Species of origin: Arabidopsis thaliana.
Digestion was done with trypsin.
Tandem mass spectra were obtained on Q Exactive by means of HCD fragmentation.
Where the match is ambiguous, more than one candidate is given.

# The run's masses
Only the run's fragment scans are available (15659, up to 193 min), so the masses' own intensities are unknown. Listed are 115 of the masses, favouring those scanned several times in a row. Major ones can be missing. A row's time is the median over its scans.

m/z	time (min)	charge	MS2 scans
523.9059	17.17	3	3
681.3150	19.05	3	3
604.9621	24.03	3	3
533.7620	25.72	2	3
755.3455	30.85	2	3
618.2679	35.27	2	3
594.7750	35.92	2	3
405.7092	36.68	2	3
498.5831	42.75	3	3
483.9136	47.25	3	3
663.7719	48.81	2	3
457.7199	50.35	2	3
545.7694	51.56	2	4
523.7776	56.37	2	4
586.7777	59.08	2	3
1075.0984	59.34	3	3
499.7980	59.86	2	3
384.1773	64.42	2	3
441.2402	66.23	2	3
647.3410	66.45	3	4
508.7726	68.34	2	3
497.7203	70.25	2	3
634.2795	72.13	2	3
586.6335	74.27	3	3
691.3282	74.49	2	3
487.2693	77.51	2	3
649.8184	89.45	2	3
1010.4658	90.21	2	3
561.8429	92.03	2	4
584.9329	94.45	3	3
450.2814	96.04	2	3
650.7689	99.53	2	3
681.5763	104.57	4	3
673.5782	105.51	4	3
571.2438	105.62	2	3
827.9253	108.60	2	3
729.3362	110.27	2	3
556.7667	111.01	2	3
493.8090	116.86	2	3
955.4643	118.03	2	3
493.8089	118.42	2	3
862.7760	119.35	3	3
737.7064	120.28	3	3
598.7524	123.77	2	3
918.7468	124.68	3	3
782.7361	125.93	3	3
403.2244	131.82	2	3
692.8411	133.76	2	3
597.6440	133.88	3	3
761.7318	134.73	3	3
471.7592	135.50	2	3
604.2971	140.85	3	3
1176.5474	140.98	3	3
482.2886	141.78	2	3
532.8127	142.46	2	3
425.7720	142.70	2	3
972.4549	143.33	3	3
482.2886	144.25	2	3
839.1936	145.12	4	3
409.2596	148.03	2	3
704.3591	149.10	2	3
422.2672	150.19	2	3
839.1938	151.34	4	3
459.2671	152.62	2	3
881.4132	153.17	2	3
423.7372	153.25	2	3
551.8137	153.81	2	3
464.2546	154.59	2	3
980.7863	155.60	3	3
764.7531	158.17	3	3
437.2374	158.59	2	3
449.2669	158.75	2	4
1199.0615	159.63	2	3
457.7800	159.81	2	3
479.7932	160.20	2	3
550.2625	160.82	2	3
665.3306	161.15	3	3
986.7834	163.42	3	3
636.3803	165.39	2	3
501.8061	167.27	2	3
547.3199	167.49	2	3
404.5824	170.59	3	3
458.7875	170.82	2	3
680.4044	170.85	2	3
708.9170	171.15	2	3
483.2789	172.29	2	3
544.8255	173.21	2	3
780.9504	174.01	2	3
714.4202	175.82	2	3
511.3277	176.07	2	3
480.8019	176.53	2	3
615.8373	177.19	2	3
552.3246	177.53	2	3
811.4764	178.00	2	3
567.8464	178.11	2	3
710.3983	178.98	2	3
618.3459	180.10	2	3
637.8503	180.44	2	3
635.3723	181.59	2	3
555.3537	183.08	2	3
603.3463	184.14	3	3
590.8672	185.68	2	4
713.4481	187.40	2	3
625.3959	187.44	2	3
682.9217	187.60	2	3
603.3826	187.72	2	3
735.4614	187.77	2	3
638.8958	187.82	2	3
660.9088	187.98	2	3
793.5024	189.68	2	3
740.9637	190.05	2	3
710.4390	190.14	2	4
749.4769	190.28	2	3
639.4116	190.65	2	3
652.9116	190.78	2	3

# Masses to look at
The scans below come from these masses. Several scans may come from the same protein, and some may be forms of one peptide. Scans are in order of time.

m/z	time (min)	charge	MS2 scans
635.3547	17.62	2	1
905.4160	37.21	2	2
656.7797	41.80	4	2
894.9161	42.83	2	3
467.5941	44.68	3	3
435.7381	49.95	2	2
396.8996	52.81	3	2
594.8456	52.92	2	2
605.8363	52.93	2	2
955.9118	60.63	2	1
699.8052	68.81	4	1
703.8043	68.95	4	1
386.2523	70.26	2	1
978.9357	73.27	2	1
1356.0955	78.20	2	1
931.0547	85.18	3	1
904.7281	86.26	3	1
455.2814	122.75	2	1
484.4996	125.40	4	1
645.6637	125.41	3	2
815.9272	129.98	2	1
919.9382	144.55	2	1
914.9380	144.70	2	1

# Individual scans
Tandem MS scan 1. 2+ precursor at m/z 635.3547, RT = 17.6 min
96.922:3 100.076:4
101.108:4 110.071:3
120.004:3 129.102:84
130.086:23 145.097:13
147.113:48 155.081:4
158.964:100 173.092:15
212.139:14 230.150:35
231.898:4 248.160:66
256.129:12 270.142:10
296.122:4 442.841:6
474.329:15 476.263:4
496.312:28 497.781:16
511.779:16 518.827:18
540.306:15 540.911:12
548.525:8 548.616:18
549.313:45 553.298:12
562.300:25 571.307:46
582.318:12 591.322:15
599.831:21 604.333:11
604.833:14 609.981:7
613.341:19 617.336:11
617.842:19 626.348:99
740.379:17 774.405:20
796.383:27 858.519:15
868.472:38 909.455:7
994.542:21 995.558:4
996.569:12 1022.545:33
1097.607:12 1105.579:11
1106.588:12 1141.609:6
What it could be:
- ATTKKEDIITK + a sodium ion in place of a proton (+21.982 Da) (site open) | good, 90%
Source protein: DEK domain-containing chromatin-associated protein 3 (DEK3, Q9SUA1)
Peak assignments: 626.35 -> parent-H2O++ | 129.10 -> y1-H2O | 248.16 -> y2 | 147.11 -> y1 | 549.31 -> y9++ | 868.47 -> y7 | 230.15 -> y2-H2O | 1022.55 -> b9 | 796.38 -> b7 | 562.30 -> b10++ | 130.09 -> y1-NH3 | 599.83 -> y10++ | 740.38 -> y6 | 511.78 -> b9++ | 173.09 -> b2 | 540.31 -> y9-H2O++ | 591.32 -> y10-NH3++ | 474.33 -> y4 | 145.10 -> a2 | 553.30 -> b10-H2O++ | 1097.61 -> y9 | 996.57 -> y8 | 1106.59 -> b10-H2O 13C | 256.13 -> b3-H2O | 1105.58 -> b10-H2O | 909.46 -> b8 | 155.08 -> b2-H2O | 101.11 -> imm(K)

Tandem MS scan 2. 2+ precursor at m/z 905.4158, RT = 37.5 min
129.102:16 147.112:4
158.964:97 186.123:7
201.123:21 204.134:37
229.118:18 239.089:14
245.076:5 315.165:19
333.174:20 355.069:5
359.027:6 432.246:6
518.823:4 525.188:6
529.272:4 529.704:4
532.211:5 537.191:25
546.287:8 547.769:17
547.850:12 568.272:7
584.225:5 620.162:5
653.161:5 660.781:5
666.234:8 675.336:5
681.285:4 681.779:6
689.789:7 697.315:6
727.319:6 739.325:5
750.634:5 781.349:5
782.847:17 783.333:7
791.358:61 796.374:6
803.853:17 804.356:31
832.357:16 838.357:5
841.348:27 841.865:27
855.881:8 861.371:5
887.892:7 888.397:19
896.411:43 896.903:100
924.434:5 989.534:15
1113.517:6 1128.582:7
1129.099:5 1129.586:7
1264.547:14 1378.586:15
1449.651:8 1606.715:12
What it could be:
- VENGDENKQVENVEGK with a sodium ion in place of a proton (+21.982 Da); the site is not settled | good, 90%
Source protein: DEK domain-containing chromatin-associated protein 3 (DEK3, Q9SUA1)
Peak assignments: 896.90 -> parent-NH3++ | 791.36 -> y14++ | 896.41 -> parent-H2O++ | 204.13 -> y2 | 804.36 -> b14++ 13C | 201.12 -> a2 | 333.17 -> y3 | 315.17 -> a3 | 229.12 -> b2 | 782.85 -> y14-NH3++ | 803.85 -> b14++ | 129.10 -> y1-H2O | 832.36 -> b15++ | 1378.59 -> b12 | 1264.55 -> b11 | 1606.72 -> b14 | 855.88 -> y15++ | 546.29 -> y5 | 1449.65 -> y13-H2O | 689.79 -> b12++ | 186.12 -> y2-H2O | 697.32 -> y6 | 796.37 -> y7 | 1113.52 -> b10 | 432.25 -> y4 | 924.43 -> y8 | 245.08 -> int. DE | 739.33 -> b13++ | 681.29 -> b12-NH3++ | 147.11 -> y1 | 529.27 -> y5-NH3

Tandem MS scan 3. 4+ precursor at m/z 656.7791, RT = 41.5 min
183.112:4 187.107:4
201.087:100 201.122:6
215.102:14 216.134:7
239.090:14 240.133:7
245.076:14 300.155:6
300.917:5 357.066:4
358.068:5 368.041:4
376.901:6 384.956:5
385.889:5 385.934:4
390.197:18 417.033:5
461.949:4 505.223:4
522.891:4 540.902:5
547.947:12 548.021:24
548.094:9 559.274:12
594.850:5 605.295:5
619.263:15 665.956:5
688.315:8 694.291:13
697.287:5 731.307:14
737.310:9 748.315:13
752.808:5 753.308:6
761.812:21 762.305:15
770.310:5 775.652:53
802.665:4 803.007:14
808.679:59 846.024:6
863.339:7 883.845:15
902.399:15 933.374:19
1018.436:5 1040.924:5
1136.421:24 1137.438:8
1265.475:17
What it could be:
- AEVDESKVEDEKEGSEDENDNEK | firm, 99%
Source protein: DEK domain-containing chromatin-associated protein 3 (DEK3, Q9SUA1)
Peak assignments: 201.09 -> b2 | 808.68 -> y21+++ | 775.65 -> y20+++ | 1136.42 -> y10 | 761.81 -> y13++ | 933.37 -> y16++ | 390.20 -> y3 | 1265.48 -> y11 | 619.26 -> y5 | 883.85 -> y15++ | 245.08 -> int. DE | 215.10 -> int. VD | 748.32 -> y6 | 694.29 -> y18+++ | 737.31 -> y19+++ | 216.13 -> int. SK | 863.34 -> y7 | 300.16 -> b3 | 753.31 -> y13-NH3++ | 697.29 -> y12++ | 752.81 -> y13-H2O++ | 1040.92 -> y18++ | 187.11 -> int. VD-CO | 505.22 -> y4

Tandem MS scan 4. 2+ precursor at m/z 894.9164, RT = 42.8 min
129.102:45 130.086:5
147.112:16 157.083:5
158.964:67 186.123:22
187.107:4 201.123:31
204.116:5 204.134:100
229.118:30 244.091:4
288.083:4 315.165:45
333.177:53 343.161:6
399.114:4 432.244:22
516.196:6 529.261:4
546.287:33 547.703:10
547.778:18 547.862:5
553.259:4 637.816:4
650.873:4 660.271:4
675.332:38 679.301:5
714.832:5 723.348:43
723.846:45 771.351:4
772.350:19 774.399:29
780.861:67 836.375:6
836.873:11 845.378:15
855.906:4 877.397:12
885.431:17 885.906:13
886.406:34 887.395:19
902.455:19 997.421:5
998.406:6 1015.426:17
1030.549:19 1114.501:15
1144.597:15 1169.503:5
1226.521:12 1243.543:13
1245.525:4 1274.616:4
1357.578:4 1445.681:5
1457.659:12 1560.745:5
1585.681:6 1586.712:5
Compared with scan 2, the neutral mass is about 21.00 Da lighter. Shared peaks include scan 2's b2, y1, y2, y3, y4 and y5. Shifted by that mass, divided by the ion's charge: that scan's b11 to 1243.54, b12 to 1357.58, b12++ to 679.30, y14++ to 780.86, y15++ to 845.38.
What it could be:
- VEN(deam)GDENKQVENVEGK | good, 95%
Source protein: DEK domain-containing chromatin-associated protein 3 (DEK3, Q9SUA1)
Peak assignments: 204.13 -> y2 | 780.86 -> y14++ | 333.18 -> y3 | 129.10 -> y1-H2O | 315.17 -> y3-H2O | 723.85 -> y13++ 13C | 723.35 -> y13++ | 675.33 -> y6 | 886.41 -> parent-NH3++ | 546.29 -> y5 | 201.12 -> a2 | 229.12 -> b2 | 774.40 -> y7 | 186.12 -> y2-H2O | 432.24 -> y4 | 1030.55 -> y9 | 772.35 -> y14-NH3++ | 902.46 -> y8 | 885.43 -> y8-NH3 | 1015.43 -> b9 | 147.11 -> y1 | 845.38 -> y15++ | 1144.60 -> y10 | 1114.50 -> b10 | 1243.54 -> b11 | 885.91 -> parent-H2O++ | 1226.52 -> b11-NH3 | 836.87 -> y15-NH3++ | 1585.68 -> b14 | 516.20 -> b5 | 998.41 -> b9-NH3 | 343.16 -> int. VEN | 836.38 -> y15-H2O++ | 714.83 -> y13-NH3++ | 1445.68 -> y13 | 997.42 -> b9-H2O | 130.09 -> y1-NH3 | 679.30 -> b12++ | 1357.58 -> b12 | 288.08 -> int. N(deam)GD | 244.09 -> int. EN | 529.26 -> y5-NH3 | 187.11 -> y2-NH3

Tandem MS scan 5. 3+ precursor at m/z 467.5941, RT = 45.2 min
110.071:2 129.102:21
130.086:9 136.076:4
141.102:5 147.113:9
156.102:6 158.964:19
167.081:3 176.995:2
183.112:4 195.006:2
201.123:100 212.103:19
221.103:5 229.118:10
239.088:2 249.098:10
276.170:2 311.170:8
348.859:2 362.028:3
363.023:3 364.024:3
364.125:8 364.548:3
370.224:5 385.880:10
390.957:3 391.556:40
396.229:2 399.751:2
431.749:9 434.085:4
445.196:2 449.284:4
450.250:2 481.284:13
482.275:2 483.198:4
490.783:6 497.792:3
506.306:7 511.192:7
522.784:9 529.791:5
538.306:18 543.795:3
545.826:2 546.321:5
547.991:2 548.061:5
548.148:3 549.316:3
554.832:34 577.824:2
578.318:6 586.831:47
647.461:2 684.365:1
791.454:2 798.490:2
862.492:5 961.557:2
What it could be:
- DIPNVANKVM(ox)RK | firm, 99%
Source protein: DEK domain-containing chromatin-associated protein 3 (DEK3, Q9SUA1)
Peak assignments: 201.12 -> a2 | 586.83 -> y10++ | 391.56 -> y10+++ | 554.83 -> y10-CH4SO++ | 129.10 -> y1-H2O | 212.10 -> int. PN | 538.31 -> y9++ | 481.28 -> y8++ | 229.12 -> b2 | 431.75 -> y7++ | 147.11 -> y1 | 130.09 -> y1-NH3 | 311.17 -> int. PNV | 506.31 -> y9-CH4SO++ | 578.32 -> y10-NH3++ | 529.79 -> y9-NH3++ | 862.49 -> y7 | 449.28 -> y8-CH4SO++ | 549.32 -> y4 | 798.49 -> y7-CH4SO | 961.56 -> y8 | 450.25 -> y3 | 791.45 -> y6 | 399.75 -> y7-CH4SO++ | 396.23 -> y6++

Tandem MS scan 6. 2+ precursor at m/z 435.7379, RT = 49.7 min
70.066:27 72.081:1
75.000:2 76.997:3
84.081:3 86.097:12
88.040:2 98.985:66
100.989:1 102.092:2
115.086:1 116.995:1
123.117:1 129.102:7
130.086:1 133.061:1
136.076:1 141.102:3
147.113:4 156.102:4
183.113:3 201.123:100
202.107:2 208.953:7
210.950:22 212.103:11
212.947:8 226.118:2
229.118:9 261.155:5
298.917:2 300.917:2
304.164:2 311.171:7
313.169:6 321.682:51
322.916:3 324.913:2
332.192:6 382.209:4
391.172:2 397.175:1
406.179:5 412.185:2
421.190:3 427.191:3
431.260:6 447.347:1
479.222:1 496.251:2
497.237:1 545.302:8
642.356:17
Relative to scan 5, this peptide measures about 530.30 Da lighter. Shared peaks include that scan's b2 and y1. Shifted by that mass, divided by the ion's charge: that scan's y6 to 261.16 (y2 here), y7 to 332.19 (y3 here), y8 to 431.26 (y4 here), y10++ to 321.68 (y6++ here).
What it could be:
- DIPNVANK | firm, 99%
Source protein: DEK domain-containing chromatin-associated protein 3 (DEK3, Q9SUA1)
Peak assignments: 201.12 -> a2 | 321.68 -> y6++ | 70.07 -> imm(P) | 642.36 -> y6 | 86.10 -> imm(L/I) | 212.10 -> int. PN | 229.12 -> b2 | 545.30 -> y5 | 311.17 -> int. PNV | 129.10 -> y1-H2O | 332.19 -> y3 | 431.26 -> y4 | 313.17 -> y6-NH3++ | 261.16 -> y2 | 147.11 -> y1 | 382.21 -> int. PNVA | 84.08 -> imm(K-NH3) | 88.04 -> a1 | 496.25 -> int. PNVAN | 72.08 -> imm(V) | 130.09 -> y1-NH3

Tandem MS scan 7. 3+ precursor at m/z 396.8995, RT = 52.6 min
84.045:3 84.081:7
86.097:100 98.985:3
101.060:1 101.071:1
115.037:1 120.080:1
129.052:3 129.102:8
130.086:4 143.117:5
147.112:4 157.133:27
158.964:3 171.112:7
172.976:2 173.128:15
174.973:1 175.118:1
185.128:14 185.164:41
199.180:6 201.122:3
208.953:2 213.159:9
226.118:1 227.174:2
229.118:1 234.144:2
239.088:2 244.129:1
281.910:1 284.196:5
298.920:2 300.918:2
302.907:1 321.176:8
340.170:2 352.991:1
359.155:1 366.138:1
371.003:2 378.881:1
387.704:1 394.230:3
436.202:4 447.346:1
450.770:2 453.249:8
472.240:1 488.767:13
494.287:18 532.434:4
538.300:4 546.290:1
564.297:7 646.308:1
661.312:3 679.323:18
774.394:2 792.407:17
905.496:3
What it could be:
- LVALIDKDSSK | firm, 99%
Source protein: DEK domain-containing chromatin-associated protein 3 (DEK3, Q9SUA1)
Peak assignments: 86.10 -> imm(L/I) | 185.16 -> a2 | 157.13 -> int. AL-CO | 679.32 -> y6 | 792.41 -> y7 | 185.13 -> int. AL | 488.77 -> y9++ | 213.16 -> b2 | 453.25 -> y8++ | 321.18 -> y3 | 129.10 -> y1-H2O | 171.11 -> int. VA | 564.30 -> y5 | 84.08 -> imm(K-NH3) | 199.18 -> int. LI-CO | 143.12 -> int. VA-CO | 284.20 -> b3 | 147.11 -> y1 | 436.20 -> y4 | 538.30 -> y10++ | 130.09 -> y1-NH3 | 201.12 -> int. ID-CO | 905.50 -> y8 | 661.31 -> y6-H2O | 774.39 -> y7-H2O | 234.14 -> y2 | 227.17 -> int. LI | 546.29 -> y5-H2O | 244.13 -> int. DK | 359.16 -> int. DKD | 229.12 -> int. ID | 387.70 -> y7-H2O++ | 472.24 -> int. IDKD

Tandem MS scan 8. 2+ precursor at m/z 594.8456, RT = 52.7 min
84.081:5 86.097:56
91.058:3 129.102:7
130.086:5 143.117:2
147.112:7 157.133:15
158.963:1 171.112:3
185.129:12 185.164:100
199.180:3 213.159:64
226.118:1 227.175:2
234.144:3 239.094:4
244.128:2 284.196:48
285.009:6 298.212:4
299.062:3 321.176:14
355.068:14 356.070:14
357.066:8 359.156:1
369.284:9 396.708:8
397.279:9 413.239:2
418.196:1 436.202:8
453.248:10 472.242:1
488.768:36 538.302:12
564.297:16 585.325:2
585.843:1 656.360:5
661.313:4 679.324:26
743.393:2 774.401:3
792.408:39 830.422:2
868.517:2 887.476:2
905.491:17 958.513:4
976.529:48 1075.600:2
Same neutral mass as scan 7, in a different charge state and at about the same time. The peaks in common include that scan's y4, y5, y6, y7, y8, y8++, y9++ and y10++.
What it could be:
- LVALIDKDSSK | firm, 99%
Source protein: DEK domain-containing chromatin-associated protein 3 (DEK3, Q9SUA1)
Peak assignments: 185.16 -> a2 | 213.16 -> b2 | 86.10 -> imm(L/I) | 976.53 -> y9 | 284.20 -> b3 | 792.41 -> y7 | 488.77 -> y9++ | 679.32 -> y6 | 905.49 -> y8 | 564.30 -> y5 | 157.13 -> int. AL-CO | 321.18 -> y3 | 185.13 -> int. AL | 538.30 -> y10++ | 453.25 -> y8++ | 369.28 -> a4 | 397.28 -> b4 | 396.71 -> y7++ | 436.20 -> y4 | 129.10 -> y1-H2O | 147.11 -> y1 | 84.08 -> imm(K-NH3) | 130.09 -> y1-NH3 | 298.21 -> int. ALI | 958.51 -> y9-H2O | 661.31 -> y6-H2O | 774.40 -> y7-H2O | 199.18 -> int. LI-CO | 234.14 -> y2 | 171.11 -> int. VA | 1075.60 -> y10 | 227.18 -> int. LI | 244.13 -> int. DK | 413.24 -> int. ALID | 887.48 -> y8-H2O | 868.52 -> b8 | 143.12 -> int. VA-CO | 418.20 -> y4-H2O | 585.84 -> parent-H2O++ | 472.24 -> int. IDKD | 359.16 -> int. DKD

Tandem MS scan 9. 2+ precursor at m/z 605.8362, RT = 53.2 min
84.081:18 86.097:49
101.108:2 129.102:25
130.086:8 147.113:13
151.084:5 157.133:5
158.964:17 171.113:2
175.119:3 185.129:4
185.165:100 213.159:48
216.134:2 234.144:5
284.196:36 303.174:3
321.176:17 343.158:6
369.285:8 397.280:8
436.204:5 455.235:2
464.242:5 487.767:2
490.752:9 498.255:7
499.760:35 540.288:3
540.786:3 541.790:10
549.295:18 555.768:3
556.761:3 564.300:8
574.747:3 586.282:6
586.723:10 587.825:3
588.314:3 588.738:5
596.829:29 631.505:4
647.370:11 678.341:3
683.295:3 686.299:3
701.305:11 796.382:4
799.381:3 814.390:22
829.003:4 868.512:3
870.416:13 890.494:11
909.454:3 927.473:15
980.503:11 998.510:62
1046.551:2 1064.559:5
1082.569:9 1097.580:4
Against scan 7, this peptide measures about 21.98 Da heavier. The peaks in common include scan 7's b2, b3, y1, y2, y3, y4 and y5. Moved by the same mass, divided by the ion's charge: that scan's y6 to 701.31, y7 to 814.39, y8 to 927.47, y8++ to 464.24, y9++ to 499.76.
What it could be:
- LVALIDKDSSK plus a sodium ion in place of a proton (+21.982 Da), site not determined | good, 90%
Source protein: DEK domain-containing chromatin-associated protein 3 (DEK3, Q9SUA1)
Peak assignments: 185.17 -> a2 | 998.51 -> y9 | 86.10 -> imm(L/I) | 213.16 -> b2 | 284.20 -> b3 | 499.76 -> y9++ | 596.83 -> parent-H2O++ | 129.10 -> y1-H2O | 814.39 -> y7 | 549.30 -> y10++ | 84.08 -> imm(K-NH3) | 321.18 -> y3 | 927.47 -> y8 | 147.11 -> y1 | 647.37 -> b6 | 701.31 -> y6 | 890.49 -> b8 | 980.50 -> y9-H2O | 490.75 -> y9-H2O++ | 130.09 -> y1-NH3 | 564.30 -> y5 | 397.28 -> b4 | 369.29 -> a4 | 464.24 -> y8++ | 436.20 -> y4 | 234.14 -> y2 | 157.13 -> int. AL-CO | 1064.56 -> b10 | 185.13 -> int. AL | 796.38 -> y7-H2O | 1097.58 -> y10 | 540.79 -> y10-NH3++ | 540.29 -> y10-H2O++ | 683.30 -> y6-H2O | 455.24 -> y8-H2O++ | 1046.55 -> b10-H2O | 101.11 -> imm(K) | 171.11 -> int. VA | 216.13 -> y2-H2O

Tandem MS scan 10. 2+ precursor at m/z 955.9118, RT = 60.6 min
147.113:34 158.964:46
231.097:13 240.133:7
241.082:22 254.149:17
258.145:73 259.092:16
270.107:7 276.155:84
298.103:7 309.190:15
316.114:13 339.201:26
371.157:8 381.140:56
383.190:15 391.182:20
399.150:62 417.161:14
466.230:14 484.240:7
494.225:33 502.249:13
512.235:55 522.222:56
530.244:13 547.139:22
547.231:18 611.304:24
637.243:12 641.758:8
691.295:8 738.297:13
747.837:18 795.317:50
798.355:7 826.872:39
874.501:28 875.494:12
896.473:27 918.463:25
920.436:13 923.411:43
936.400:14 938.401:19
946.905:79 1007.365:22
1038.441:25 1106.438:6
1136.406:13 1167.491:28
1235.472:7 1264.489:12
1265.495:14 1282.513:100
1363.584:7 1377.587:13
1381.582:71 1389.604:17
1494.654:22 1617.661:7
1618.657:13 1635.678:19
What it could be:
- EEGTLVDEDKGTDMDEK | firm, 99%
Source protein: DEK domain-containing chromatin-associated protein 3 (DEK3, Q9SUA1)
Peak assignments: 1282.51 -> y11 | 276.16 -> y2 | 946.91 -> parent-H2O++ | 258.15 -> y2-H2O | 1381.58 -> y12 | 399.15 -> b4-H2O | 522.22 -> y4 | 512.24 -> b5-H2O | 795.32 -> y7 | 923.41 -> y8 | 826.87 -> y15++ | 147.11 -> y1 | 1167.49 -> y10 | 1038.44 -> y9 | 611.30 -> b6-H2O | 1494.65 -> y13 | 241.08 -> b2-H2O | 391.18 -> y3 | 1635.68 -> b15 | 747.84 -> y13++ | 1389.60 -> b13 | 259.09 -> b2 | 1265.50 -> y11-NH3 | 417.16 -> b4 | 231.10 -> a2 | 1618.66 -> b15-NH3 | 530.24 -> b5 | 316.11 -> b3 | 738.30 -> y6 | 502.25 -> a5 | 637.24 -> y5 | 1264.49 -> y11-H2O | 691.30 -> y12++ | 641.76 -> y11++ | 1363.58 -> y12-H2O | 798.36 -> y14++ | 298.10 -> b3-H2O | 1617.66 -> b15-H2O

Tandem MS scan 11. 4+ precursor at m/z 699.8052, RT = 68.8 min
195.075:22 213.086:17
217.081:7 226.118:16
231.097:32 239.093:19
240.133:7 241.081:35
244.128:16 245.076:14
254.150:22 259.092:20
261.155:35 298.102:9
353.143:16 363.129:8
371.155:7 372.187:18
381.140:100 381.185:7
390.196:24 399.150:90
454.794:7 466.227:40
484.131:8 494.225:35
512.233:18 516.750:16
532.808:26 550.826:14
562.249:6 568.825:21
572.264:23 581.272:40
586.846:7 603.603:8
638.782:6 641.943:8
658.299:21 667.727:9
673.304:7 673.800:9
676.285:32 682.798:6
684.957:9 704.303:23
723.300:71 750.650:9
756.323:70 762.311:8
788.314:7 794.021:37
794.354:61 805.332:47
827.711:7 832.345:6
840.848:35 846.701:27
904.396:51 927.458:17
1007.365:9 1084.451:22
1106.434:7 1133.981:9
Against scan 10, this peptide measures about 885.38 Da heavier. The peaks in common include that scan's b2. Shifted by that mass, divided by the ion's charge: scan 10's y11++ to 1084.45 (y19++ here), y12++ to 1133.98 (y20++ here).
What it could be:
- EEGTLVDEDKGTDMDEKVENGDENK | firm, 99%
Source protein: DEK domain-containing chromatin-associated protein 3 (DEK3, Q9SUA1)
Peak assignments: 399.15 -> b4-H2O | 723.30 -> y19+++ | 756.32 -> y20+++ | 794.35 -> y21+++ 13C | 904.40 -> y8 | 805.33 -> y7 | 581.27 -> y10++ | 794.02 -> y21+++ | 241.08 -> b2-H2O | 261.16 -> y2 | 840.85 -> y15++ | 231.10 -> a2 | 676.29 -> y6 | 846.70 -> y23+++ | 390.20 -> y3 | 704.30 -> y12++ | 572.26 -> y10-H2O++ | 1084.45 -> y19++ | 259.09 -> b2 | 512.23 -> b5-H2O | 372.19 -> y3-H2O | 516.75 -> y9++ | 244.13 -> y2-NH3 | 245.08 -> int. DE | 298.10 -> b3-H2O | 1133.98 -> y20++ | 684.96 -> y18+++ | 603.60 -> y16+++ | 641.94 -> y17+++ | 827.71 -> y22+++ | 217.08 -> int. TD | 638.78 -> y11++ | 832.35 -> y15-NH3++ | 562.25 -> y5

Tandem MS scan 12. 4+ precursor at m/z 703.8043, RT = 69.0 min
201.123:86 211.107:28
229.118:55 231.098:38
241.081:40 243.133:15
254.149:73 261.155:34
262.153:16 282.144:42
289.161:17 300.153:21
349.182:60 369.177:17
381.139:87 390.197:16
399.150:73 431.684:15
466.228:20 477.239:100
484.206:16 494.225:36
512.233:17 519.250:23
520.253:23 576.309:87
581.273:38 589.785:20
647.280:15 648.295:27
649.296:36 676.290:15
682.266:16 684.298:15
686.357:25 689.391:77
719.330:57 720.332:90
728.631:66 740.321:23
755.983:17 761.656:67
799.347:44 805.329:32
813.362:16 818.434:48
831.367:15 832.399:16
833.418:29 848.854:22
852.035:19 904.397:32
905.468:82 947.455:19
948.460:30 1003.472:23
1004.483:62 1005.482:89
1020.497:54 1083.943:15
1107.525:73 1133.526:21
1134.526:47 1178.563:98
Compared with scan 11, this peptide measures about 16.00 Da heavier. Recurring here: scan 11's y2, y3, y6, y7, y8 and y10++. Moved by the same mass, divided by the ion's charge: that scan's y15++ to 848.85, y17+++ to 647.28, y19+++ to 728.63, y20+++ to 761.66, y21+++ to 799.35.
What it could be:
- EEGTLVDEDKGTDM(ox)DEKVENGDENK | firm, 99%
Source protein: DEK domain-containing chromatin-associated protein 3 (DEK3, Q9SUA1)
Peak assignments: 399.15 -> b4-H2O | 761.66 -> y20+++ | 728.63 -> y19+++ | 799.35 -> y21+++ | 241.08 -> b2-H2O | 231.10 -> a2 | 581.27 -> y10++ | 261.16 -> y2 | 904.40 -> y8 | 805.33 -> y7 | 848.85 -> y15++ | 852.04 -> y23+++ | 512.23 -> b5-H2O | 390.20 -> y3 | 676.29 -> y6 | 1083.94 -> y19-NH3++ | 647.28 -> y17+++
Probable second peptide in the scan: ASLEGNLAETENR [z=2] - 289.16 -> y2 | 519.25 -> y4 | 648.30 -> y5 | 719.33 -> y6 | 1003.47 -> y9

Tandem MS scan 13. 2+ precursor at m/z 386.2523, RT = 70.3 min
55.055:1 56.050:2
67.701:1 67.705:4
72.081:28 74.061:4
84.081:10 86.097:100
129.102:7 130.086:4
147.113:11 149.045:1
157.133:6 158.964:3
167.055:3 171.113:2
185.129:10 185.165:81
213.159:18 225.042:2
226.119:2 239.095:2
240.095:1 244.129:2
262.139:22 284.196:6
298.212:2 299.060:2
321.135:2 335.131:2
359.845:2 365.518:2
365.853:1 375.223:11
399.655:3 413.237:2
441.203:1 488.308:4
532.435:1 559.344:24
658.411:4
Against scan 8, the neutral mass is about 417.19 Da lighter. Recurring here: that scan's b2, b3 and y1. Shifted by that mass: scan 8's y6 to 262.14 (y2 here), y7 to 375.22 (y3 here), y8 to 488.31 (y4 here), y9 to 559.34 (y5 here), y10 to 658.41 (y6 here).
What it could be:
- LVALIDK | firm, 98%
Source protein: DEK domain-containing chromatin-associated protein 3 (DEK3, Q9SUA1)
Peak assignments: 86.10 -> imm(L/I) | 185.17 -> a2 | 72.08 -> imm(V) | 559.34 -> y5 | 262.14 -> y2 | 213.16 -> b2 | 375.22 -> y3 | 147.11 -> y1 | 185.13 -> int. AL | 84.08 -> imm(K-NH3) | 129.10 -> y1-H2O | 157.13 -> int. AL-CO | 284.20 -> b3 | 658.41 -> y6 | 130.09 -> y1-NH3 | 488.31 -> y4 | 244.13 -> y2-H2O | 413.24 -> int. ALID | 171.11 -> int. VA | 298.21 -> int. ALI

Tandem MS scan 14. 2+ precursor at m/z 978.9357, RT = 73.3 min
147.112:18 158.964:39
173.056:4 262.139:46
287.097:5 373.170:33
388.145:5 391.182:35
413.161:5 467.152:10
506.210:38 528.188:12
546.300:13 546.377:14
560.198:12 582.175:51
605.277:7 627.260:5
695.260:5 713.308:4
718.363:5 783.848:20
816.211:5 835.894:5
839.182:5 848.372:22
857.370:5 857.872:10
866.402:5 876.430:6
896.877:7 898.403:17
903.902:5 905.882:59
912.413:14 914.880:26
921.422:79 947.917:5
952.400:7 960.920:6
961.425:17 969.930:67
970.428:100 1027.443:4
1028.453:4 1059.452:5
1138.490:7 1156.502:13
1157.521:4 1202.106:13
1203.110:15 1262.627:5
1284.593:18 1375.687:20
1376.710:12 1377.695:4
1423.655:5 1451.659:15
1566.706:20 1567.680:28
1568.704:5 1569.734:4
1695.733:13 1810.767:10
What it could be:
- DGNTGDIKEEGTLVDEDK with a sodium ion in place of a proton (+21.982 Da) (unlocalised) | good, 90%
Source protein: DEK domain-containing chromatin-associated protein 3 (DEK3, Q9SUA1)
Peak assignments: 970.43 -> parent-NH3++ | 921.42 -> y17++ | 969.93 -> parent-H2O++ | 905.88 -> b17++ | 582.18 -> b6 | 262.14 -> y2 | 506.21 -> y4 | 391.18 -> y3 | 373.17 -> y3-H2O | 848.37 -> b16++ | 783.85 -> b15++ | 1566.71 -> b15 | 1375.69 -> y12 | 147.11 -> y1 | 1451.66 -> b14 | 912.41 -> y17-H2O++ | 1695.73 -> b16 | 1810.77 -> b17 | 952.40 -> b9 | 896.88 -> b17-H2O++ | 605.28 -> y5 | 876.43 -> y8 | 835.89 -> y15++ | 718.36 -> y6 | 388.15 -> b4 | 287.10 -> b3 | 695.26 -> b7 | 1569.73 -> y14 | 173.06 -> b2

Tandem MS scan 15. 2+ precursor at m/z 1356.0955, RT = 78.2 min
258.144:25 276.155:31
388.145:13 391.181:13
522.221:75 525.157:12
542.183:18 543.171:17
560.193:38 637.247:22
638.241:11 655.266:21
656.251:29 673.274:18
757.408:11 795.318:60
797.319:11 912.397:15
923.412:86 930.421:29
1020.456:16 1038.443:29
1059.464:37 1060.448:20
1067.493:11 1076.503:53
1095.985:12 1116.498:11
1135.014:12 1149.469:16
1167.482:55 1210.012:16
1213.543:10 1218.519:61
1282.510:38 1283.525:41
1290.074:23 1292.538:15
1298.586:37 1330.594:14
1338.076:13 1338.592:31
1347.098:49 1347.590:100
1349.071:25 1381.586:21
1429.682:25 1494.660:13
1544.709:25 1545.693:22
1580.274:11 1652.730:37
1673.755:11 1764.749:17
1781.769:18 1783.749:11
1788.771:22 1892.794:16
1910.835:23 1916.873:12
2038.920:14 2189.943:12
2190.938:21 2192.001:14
Against scan 10, this peptide measures about 800.37 Da heavier. Shared peaks include that scan's y5, y7, y8, y9, y10, y11, y12 and y13. Shifted by that mass: that scan's b2 to 1059.46 (b10 here), b5 to 1330.59 (b13 here), b13 to 2189.94 (b21 here).
What it could be:
- DGNTGDIKEEGTLVDEDKGTDMDEK | firm, 99%
Source protein: DEK domain-containing chromatin-associated protein 3 (DEK3, Q9SUA1)
Peak assignments: 1347.59 -> parent-NH3++ | 923.41 -> y8 | 522.22 -> y4 | 1218.52 -> b23++ | 795.32 -> y7 | 1167.48 -> y10 | 1076.50 -> y19++ | 1347.10 -> parent-H2O++ | 560.19 -> b6 | 1282.51 -> y11 | 1652.73 -> y15 | 1298.59 -> y24++ | 1059.46 -> b10 | 276.16 -> y2 | 1038.44 -> y9 | 930.42 -> b9 | 656.25 -> b7-NH3 | 258.14 -> y2-H2O | 1429.68 -> b14 | 1544.71 -> b15 | 1910.84 -> y17 | 1290.07 -> y24-NH3++ | 1788.77 -> b17 | 637.25 -> y5 | 1381.59 -> y12 | 2190.94 -> b21 13C | 655.27 -> b7-H2O | 673.27 -> b7 | 542.18 -> b6-H2O | 1781.77 -> y16 | 543.17 -> b6-NH3 | 1764.75 -> y16-NH3 | 1892.79 -> y17-H2O | 1149.47 -> y10-H2O | 1210.01 -> b23-NH3++ | 912.40 -> b9-H2O | 1330.59 -> b13 | 2038.92 -> y18 | 388.15 -> b4 | 1494.66 -> y13 | 391.18 -> y3 | 1916.87 -> b18 | 2189.94 -> b21 | 1067.49 -> y19-H2O++ | 1673.76 -> b16

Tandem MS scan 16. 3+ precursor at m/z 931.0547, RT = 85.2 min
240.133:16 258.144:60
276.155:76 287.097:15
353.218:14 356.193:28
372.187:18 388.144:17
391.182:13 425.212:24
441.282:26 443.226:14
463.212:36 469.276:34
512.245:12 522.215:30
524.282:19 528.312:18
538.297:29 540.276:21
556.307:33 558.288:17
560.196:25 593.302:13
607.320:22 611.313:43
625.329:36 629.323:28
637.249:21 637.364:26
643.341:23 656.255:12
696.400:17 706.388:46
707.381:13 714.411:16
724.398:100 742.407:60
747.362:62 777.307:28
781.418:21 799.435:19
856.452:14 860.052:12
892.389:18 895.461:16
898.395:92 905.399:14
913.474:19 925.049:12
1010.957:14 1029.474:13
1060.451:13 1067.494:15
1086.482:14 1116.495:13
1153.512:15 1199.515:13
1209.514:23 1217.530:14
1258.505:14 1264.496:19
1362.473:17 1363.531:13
Compared with scan 15, this peptide measures about 79.97 Da heavier. The peaks in common include scan 15's b4, b6, y2, y3, y4 and y5. Moved by the same mass, divided by the ion's charge: scan 15's b23++ to 1258.51, y11 to 1362.47.
What it could be:
- DGNTGDIKEEGTLVDEDKGT(ph)DMDEK | good, 95%
Source protein: DEK domain-containing chromatin-associated protein 3 (DEK3, Q9SUA1)
Peak assignments: 898.40 -> parent-H3PO4+++ | 276.16 -> y2 | 258.14 -> y2-H2O | 522.22 -> y4 | 777.31 -> y7-H3PO4 | 560.20 -> b6 | 1209.51 -> b23-H3PO4++ | 637.25 -> y5 | 1264.50 -> y11-H3PO4 | 1362.47 -> y11 | 388.14 -> b4 | 1067.49 -> y19-H3PO4++ | 1153.51 -> y21-H3PO4++ | 287.10 -> b3 | 1217.53 -> b12 | 905.40 -> y8-H3PO4 | 1258.51 -> b23++ | 1010.96 -> y18-H3PO4++ | 1086.48 -> b21-H3PO4++ | 391.18 -> y3 | 1199.52 -> b12-H2O | 1116.50 -> b11 | 656.26 -> b7-NH3 | 925.05 -> parent-H2O+++

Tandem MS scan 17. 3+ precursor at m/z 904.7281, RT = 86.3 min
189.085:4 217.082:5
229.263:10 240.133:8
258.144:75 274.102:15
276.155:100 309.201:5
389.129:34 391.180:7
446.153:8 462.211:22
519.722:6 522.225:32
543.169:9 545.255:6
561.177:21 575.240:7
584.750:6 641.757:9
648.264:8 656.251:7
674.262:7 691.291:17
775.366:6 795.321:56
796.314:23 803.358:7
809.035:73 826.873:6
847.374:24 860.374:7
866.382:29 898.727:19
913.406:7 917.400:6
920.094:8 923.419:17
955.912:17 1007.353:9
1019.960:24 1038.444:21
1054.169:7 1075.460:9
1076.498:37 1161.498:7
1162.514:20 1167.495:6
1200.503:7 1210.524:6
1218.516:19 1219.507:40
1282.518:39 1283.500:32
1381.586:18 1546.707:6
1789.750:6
Against scan 15, the neutral mass is about 0.99 Da heavier. The peaks in common include that scan's y4, y7, y8, y9, y10, y11, y12 and y19++. Shifted by that mass: scan 15's b4 to 389.13, b6 to 561.18, b7 to 674.26, b17 to 1789.75.
What it could be:
- DGN(deam)TGDIKEEGTLVDEDKGTDMDEK | good, 90%
Source protein: DEK domain-containing chromatin-associated protein 3 (DEK3, Q9SUA1)
Peak assignments: 276.16 -> y2 | 258.14 -> y2-H2O | 809.04 -> y22+++ | 795.32 -> y7 | 1282.52 -> y11 | 1076.50 -> y19++ | 389.13 -> b4 | 522.23 -> y4 | 866.38 -> y24+++ | 847.37 -> y23+++ | 1019.96 -> y18++ | 462.21 -> y8++ | 1038.44 -> y9 | 561.18 -> b6 | 1162.51 -> y21++ | 1218.52 -> b12 | 898.73 -> parent-H2O+++ | 1381.59 -> y12 | 691.29 -> y12++ | 923.42 -> y8 | 955.91 -> y17++ | 274.10 -> int. GN(deam)T | 641.76 -> y11++ | 543.17 -> b6-H2O | 446.15 -> b5 | 1161.50 -> b22++ | 391.18 -> y3 | 1200.50 -> b12-H2O | 656.25 -> b7-H2O | 913.41 -> b9-H2O | 575.24 -> y10-H2O++ | 674.26 -> b7 | 1210.52 -> b23-NH3++ | 1167.50 -> y10 | 826.87 -> y15++ | 519.72 -> y9++ | 1789.75 -> b17 | 217.08 -> int. N(deam)T | 189.09 -> int. N(deam)T-CO

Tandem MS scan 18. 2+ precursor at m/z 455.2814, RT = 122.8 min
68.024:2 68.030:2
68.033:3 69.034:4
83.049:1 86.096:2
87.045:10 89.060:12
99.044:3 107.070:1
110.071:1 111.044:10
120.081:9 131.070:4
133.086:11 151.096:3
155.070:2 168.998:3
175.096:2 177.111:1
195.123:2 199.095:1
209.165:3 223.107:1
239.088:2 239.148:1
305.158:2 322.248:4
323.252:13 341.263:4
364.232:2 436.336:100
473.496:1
What it could be: no confident match

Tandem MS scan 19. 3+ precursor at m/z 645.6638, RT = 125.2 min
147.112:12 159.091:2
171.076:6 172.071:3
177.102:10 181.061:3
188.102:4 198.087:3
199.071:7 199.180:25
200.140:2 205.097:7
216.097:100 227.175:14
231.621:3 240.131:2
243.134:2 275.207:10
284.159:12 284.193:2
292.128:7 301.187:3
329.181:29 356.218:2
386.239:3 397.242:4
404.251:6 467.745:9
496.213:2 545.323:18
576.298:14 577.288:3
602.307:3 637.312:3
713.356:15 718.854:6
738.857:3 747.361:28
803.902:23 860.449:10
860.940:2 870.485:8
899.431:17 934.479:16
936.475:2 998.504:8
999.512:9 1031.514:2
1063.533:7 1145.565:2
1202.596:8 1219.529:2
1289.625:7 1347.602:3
What it could be:
- TNILGFSGFVWHGDEKK | firm, 99%
Source protein: DEK domain-containing chromatin-associated protein 3 (DEK3, Q9SUA1)
Peak assignments: 216.10 -> b2 | 329.18 -> b3 | 747.36 -> y13++ | 199.18 -> int. IL-CO | 803.90 -> y14++ | 899.43 -> y7 | 713.36 -> y6 | 576.30 -> y5 | 227.18 -> int. IL | 147.11 -> y1 | 177.10 -> int. GF-CO | 275.21 -> y2 | 860.45 -> y15++ | 999.51 -> y8 13C | 998.50 -> y8 | 1202.60 -> y10 | 292.13 -> int. GFS | 205.10 -> int. GF | 199.07 -> b2-NH3 | 1289.63 -> y11 | 404.25 -> y3 | 718.85 -> y12++ | 188.10 -> a2 | 301.19 -> a3 | 386.24 -> y3-H2O | 198.09 -> b2-H2O | 1145.57 -> y9 | 159.09 -> imm(W)

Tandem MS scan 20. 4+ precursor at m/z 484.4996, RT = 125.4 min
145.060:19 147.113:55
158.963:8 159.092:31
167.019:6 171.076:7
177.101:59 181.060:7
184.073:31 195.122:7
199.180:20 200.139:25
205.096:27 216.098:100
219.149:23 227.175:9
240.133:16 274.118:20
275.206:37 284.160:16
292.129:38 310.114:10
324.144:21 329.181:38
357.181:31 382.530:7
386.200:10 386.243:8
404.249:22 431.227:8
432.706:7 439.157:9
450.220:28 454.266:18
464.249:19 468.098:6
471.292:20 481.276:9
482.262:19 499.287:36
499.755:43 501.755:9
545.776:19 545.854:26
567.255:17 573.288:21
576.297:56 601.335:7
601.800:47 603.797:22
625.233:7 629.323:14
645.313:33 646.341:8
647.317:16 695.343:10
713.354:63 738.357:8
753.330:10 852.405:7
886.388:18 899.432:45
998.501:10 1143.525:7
Same neutral mass as scan 19, at another charge and at about the same time. Recurring here: that scan's b3, y1, y2, y3, y5, y6, y7 and y8.
What it could be:
- TNILGFSGFVWHGDEKK | firm, 99%
Source protein: DEK domain-containing chromatin-associated protein 3 (DEK3, Q9SUA1)
Peak assignments: 216.10 -> b2 | 713.35 -> y6 | 177.10 -> int. GF-CO | 576.30 -> y5 | 147.11 -> y1 | 601.80 -> y10++ | 899.43 -> y7 | 499.76 -> y8++ | 292.13 -> int. GFS | 329.18 -> b3 | 275.21 -> y2 | 499.29 -> b5 | 645.31 -> y11++ | 159.09 -> imm(W) | 357.18 -> y6++ | 450.22 -> y7++ | 205.10 -> int. GF | 404.25 -> y3 | 573.29 -> y9++ | 324.14 -> int. WH | 199.18 -> int. IL-CO | 471.29 -> a5 | 274.12 -> int. GFS-H2O | 145.06 -> int. SG | 482.26 -> b5-NH3 | 629.32 -> b6-NH3 | 310.11 -> int. HGD | 998.50 -> y8 | 695.34 -> y6-H2O | 439.16 -> int. HGDE | 227.18 -> int. IL | 481.28 -> b5-H2O | 386.24 -> y3-H2O | 738.36 -> y13-H2O++ | 382.53 -> y9+++

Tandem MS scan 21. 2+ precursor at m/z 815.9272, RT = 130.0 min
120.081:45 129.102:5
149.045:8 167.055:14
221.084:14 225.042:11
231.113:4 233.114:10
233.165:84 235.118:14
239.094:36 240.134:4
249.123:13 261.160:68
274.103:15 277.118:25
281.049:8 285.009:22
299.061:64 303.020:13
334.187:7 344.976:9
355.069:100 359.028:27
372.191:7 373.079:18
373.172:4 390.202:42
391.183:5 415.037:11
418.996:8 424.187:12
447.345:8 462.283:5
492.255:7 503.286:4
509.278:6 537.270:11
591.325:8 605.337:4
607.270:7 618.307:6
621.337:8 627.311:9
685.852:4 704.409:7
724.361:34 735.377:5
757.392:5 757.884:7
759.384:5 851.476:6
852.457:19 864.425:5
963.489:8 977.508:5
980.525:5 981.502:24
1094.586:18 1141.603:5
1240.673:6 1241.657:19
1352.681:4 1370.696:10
What it could be:
- LFEFLEKPHVTGDV | firm, 99%
Source protein: DEK domain-containing chromatin-associated protein 3 (DEK3, Q9SUA1)
Peak assignments: 233.17 -> a2 | 261.16 -> b2 | 120.08 -> imm(F) | 390.20 -> b3 | 724.36 -> y7 | 277.12 -> int. FE | 981.50 -> y9 | 852.46 -> y8 | 1241.66 -> y11 | 1094.59 -> y10 | 274.10 -> int. TGD | 235.12 -> int. PH | 249.12 -> int. FE-CO | 424.19 -> int. FEF | 537.27 -> b4 | 1370.70 -> y12 | 233.11 -> y2 | 627.31 -> y6 | 963.49 -> y9-H2O | 621.34 -> y11++ | 334.19 -> int. PHV | 372.19 -> b3-H2O | 492.26 -> int. EKPH | 509.28 -> a4 | 1240.67 -> b10 | 462.28 -> int. KPHV | 757.39 -> b13++ | 759.38 -> y13++ | 391.18 -> y4 | 1141.60 -> b9 | 685.85 -> y12++ | 1352.68 -> y12-H2O | 373.17 -> y4-H2O

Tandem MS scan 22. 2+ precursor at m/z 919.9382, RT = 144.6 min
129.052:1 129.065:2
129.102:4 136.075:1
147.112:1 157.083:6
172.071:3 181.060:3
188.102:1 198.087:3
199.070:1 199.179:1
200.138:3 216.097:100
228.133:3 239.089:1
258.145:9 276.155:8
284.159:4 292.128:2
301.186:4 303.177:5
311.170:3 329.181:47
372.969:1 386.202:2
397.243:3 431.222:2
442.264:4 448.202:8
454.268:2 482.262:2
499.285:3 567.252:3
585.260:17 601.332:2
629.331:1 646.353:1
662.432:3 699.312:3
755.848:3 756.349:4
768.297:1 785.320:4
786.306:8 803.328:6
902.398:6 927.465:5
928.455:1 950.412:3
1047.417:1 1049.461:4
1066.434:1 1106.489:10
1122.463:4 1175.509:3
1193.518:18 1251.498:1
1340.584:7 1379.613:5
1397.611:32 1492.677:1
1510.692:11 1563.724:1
Compared with scan 20, the neutral mass is about 96.11 Da lighter. The peaks in common include that scan's b2, b3, b5 and y1. Moved by the same mass: that scan's y7 to 803.33 (y6 here), y8 to 902.40 (y7 here).
What it could be:
- TNILGFSGFVW(diox)HGDEK | good, 90%
Source protein: DEK domain-containing chromatin-associated protein 3 (DEK3, Q9SUA1)
Peak assignments: 216.10 -> b2 | 329.18 -> b3 | 1397.61 -> y12 | 1193.52 -> y10 | 585.26 -> y5 | 1510.69 -> y13 | 1106.49 -> y9 | 258.15 -> y2-H2O | 448.20 -> y4 | 786.31 -> y6-NH3 | 276.16 -> y2 | 1340.58 -> y11 | 803.33 -> y6 | 902.40 -> y7 | 301.19 -> a3 | 129.10 -> y1-H2O | 756.35 -> y13++ 13C | 785.32 -> y6-H2O | 442.26 -> b4 | 1049.46 -> y8 | 699.31 -> y12++ | 755.85 -> y13++ | 1175.51 -> y10-H2O | 499.29 -> b5 | 200.14 -> int. NI-CO | 198.09 -> b2-H2O | 228.13 -> int. NI | 311.17 -> b3-H2O | 567.25 -> y5-H2O | 292.13 -> int. GFS | 482.26 -> b5-NH3 | 629.33 -> b6-NH3 | 1563.72 -> b14 | 646.35 -> b6 | 188.10 -> a2 | 1492.68 -> y13-H2O | 147.11 -> y1 | 199.07 -> b2-NH3

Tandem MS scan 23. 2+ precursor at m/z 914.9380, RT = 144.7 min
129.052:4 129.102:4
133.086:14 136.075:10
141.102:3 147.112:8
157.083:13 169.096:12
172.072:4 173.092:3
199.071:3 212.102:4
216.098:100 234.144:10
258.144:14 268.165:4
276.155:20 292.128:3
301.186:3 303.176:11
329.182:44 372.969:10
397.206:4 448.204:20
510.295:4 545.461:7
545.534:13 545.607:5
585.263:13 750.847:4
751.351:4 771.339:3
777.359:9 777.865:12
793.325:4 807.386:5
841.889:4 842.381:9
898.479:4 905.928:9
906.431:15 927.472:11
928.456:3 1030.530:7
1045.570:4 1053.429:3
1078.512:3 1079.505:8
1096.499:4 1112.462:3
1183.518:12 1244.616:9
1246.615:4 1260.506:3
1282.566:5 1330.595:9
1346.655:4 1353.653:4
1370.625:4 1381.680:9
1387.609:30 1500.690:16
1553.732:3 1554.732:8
What it could be: no confident match

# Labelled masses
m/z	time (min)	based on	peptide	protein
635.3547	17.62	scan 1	ATTKKEDIITK and a sodium ion in place of a proton (+21.982 Da), position not fixed by the fragments	DEK3
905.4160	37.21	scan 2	VENGDENKQVENVEGK with a sodium ion in place of a proton (+21.982 Da); the site is not settled	DEK3
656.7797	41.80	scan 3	AEVDESKVEDEKEGSEDENDNEK	DEK3
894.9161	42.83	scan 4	VEN(deam)GDENKQVENVEGK	DEK3
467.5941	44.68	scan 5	DIPNVANKVM(ox)RK	DEK3
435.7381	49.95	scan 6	DIPNVANK	DEK3
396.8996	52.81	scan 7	LVALIDKDSSK	DEK3
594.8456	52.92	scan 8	LVALIDKDSSK	DEK3
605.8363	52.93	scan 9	LVALIDKDSSK + a sodium ion in place of a proton (+21.982 Da) (site open)	DEK3
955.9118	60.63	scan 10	EEGTLVDEDKGTDMDEK	DEK3
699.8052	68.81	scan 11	EEGTLVDEDKGTDMDEKVENGDENK	DEK3
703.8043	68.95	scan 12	EEGTLVDEDKGTDM(ox)DEKVENGDENK	DEK3
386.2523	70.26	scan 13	LVALIDK	DEK3
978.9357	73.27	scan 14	DGNTGDIKEEGTLVDEDK, carrying a sodium ion in place of a proton (+21.982 Da) at an undetermined site	DEK3
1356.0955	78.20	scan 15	DGNTGDIKEEGTLVDEDKGTDMDEK	DEK3
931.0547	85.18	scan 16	DGNTGDIKEEGTLVDEDKGT(ph)DMDEK	DEK3
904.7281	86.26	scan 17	DGN(deam)TGDIKEEGTLVDEDKGTDMDEK	DEK3
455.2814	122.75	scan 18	not assigned	-
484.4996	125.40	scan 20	TNILGFSGFVWHGDEKK	DEK3
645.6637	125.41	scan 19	TNILGFSGFVWHGDEKK	DEK3
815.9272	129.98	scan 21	LFEFLEKPHVTGDV	DEK3
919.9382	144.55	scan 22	TNILGFSGFVW(diox)HGDEK	DEK3
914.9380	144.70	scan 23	not assigned	-

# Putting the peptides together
- Scans 1, 2, 3, 4, 5, 6, 7, 8, 9, 10, 11, 12, 13, 14, 15, 16, 17, 19, 20, 21 and 22: 14 peptides of DEK domain-containing chromatin-associated protein 3 (DEK3, Q9SUA1). These scans cover residues 175-215, 233-255, 329-339, 353-364, 390-406 and 437-461 of its 763 residues.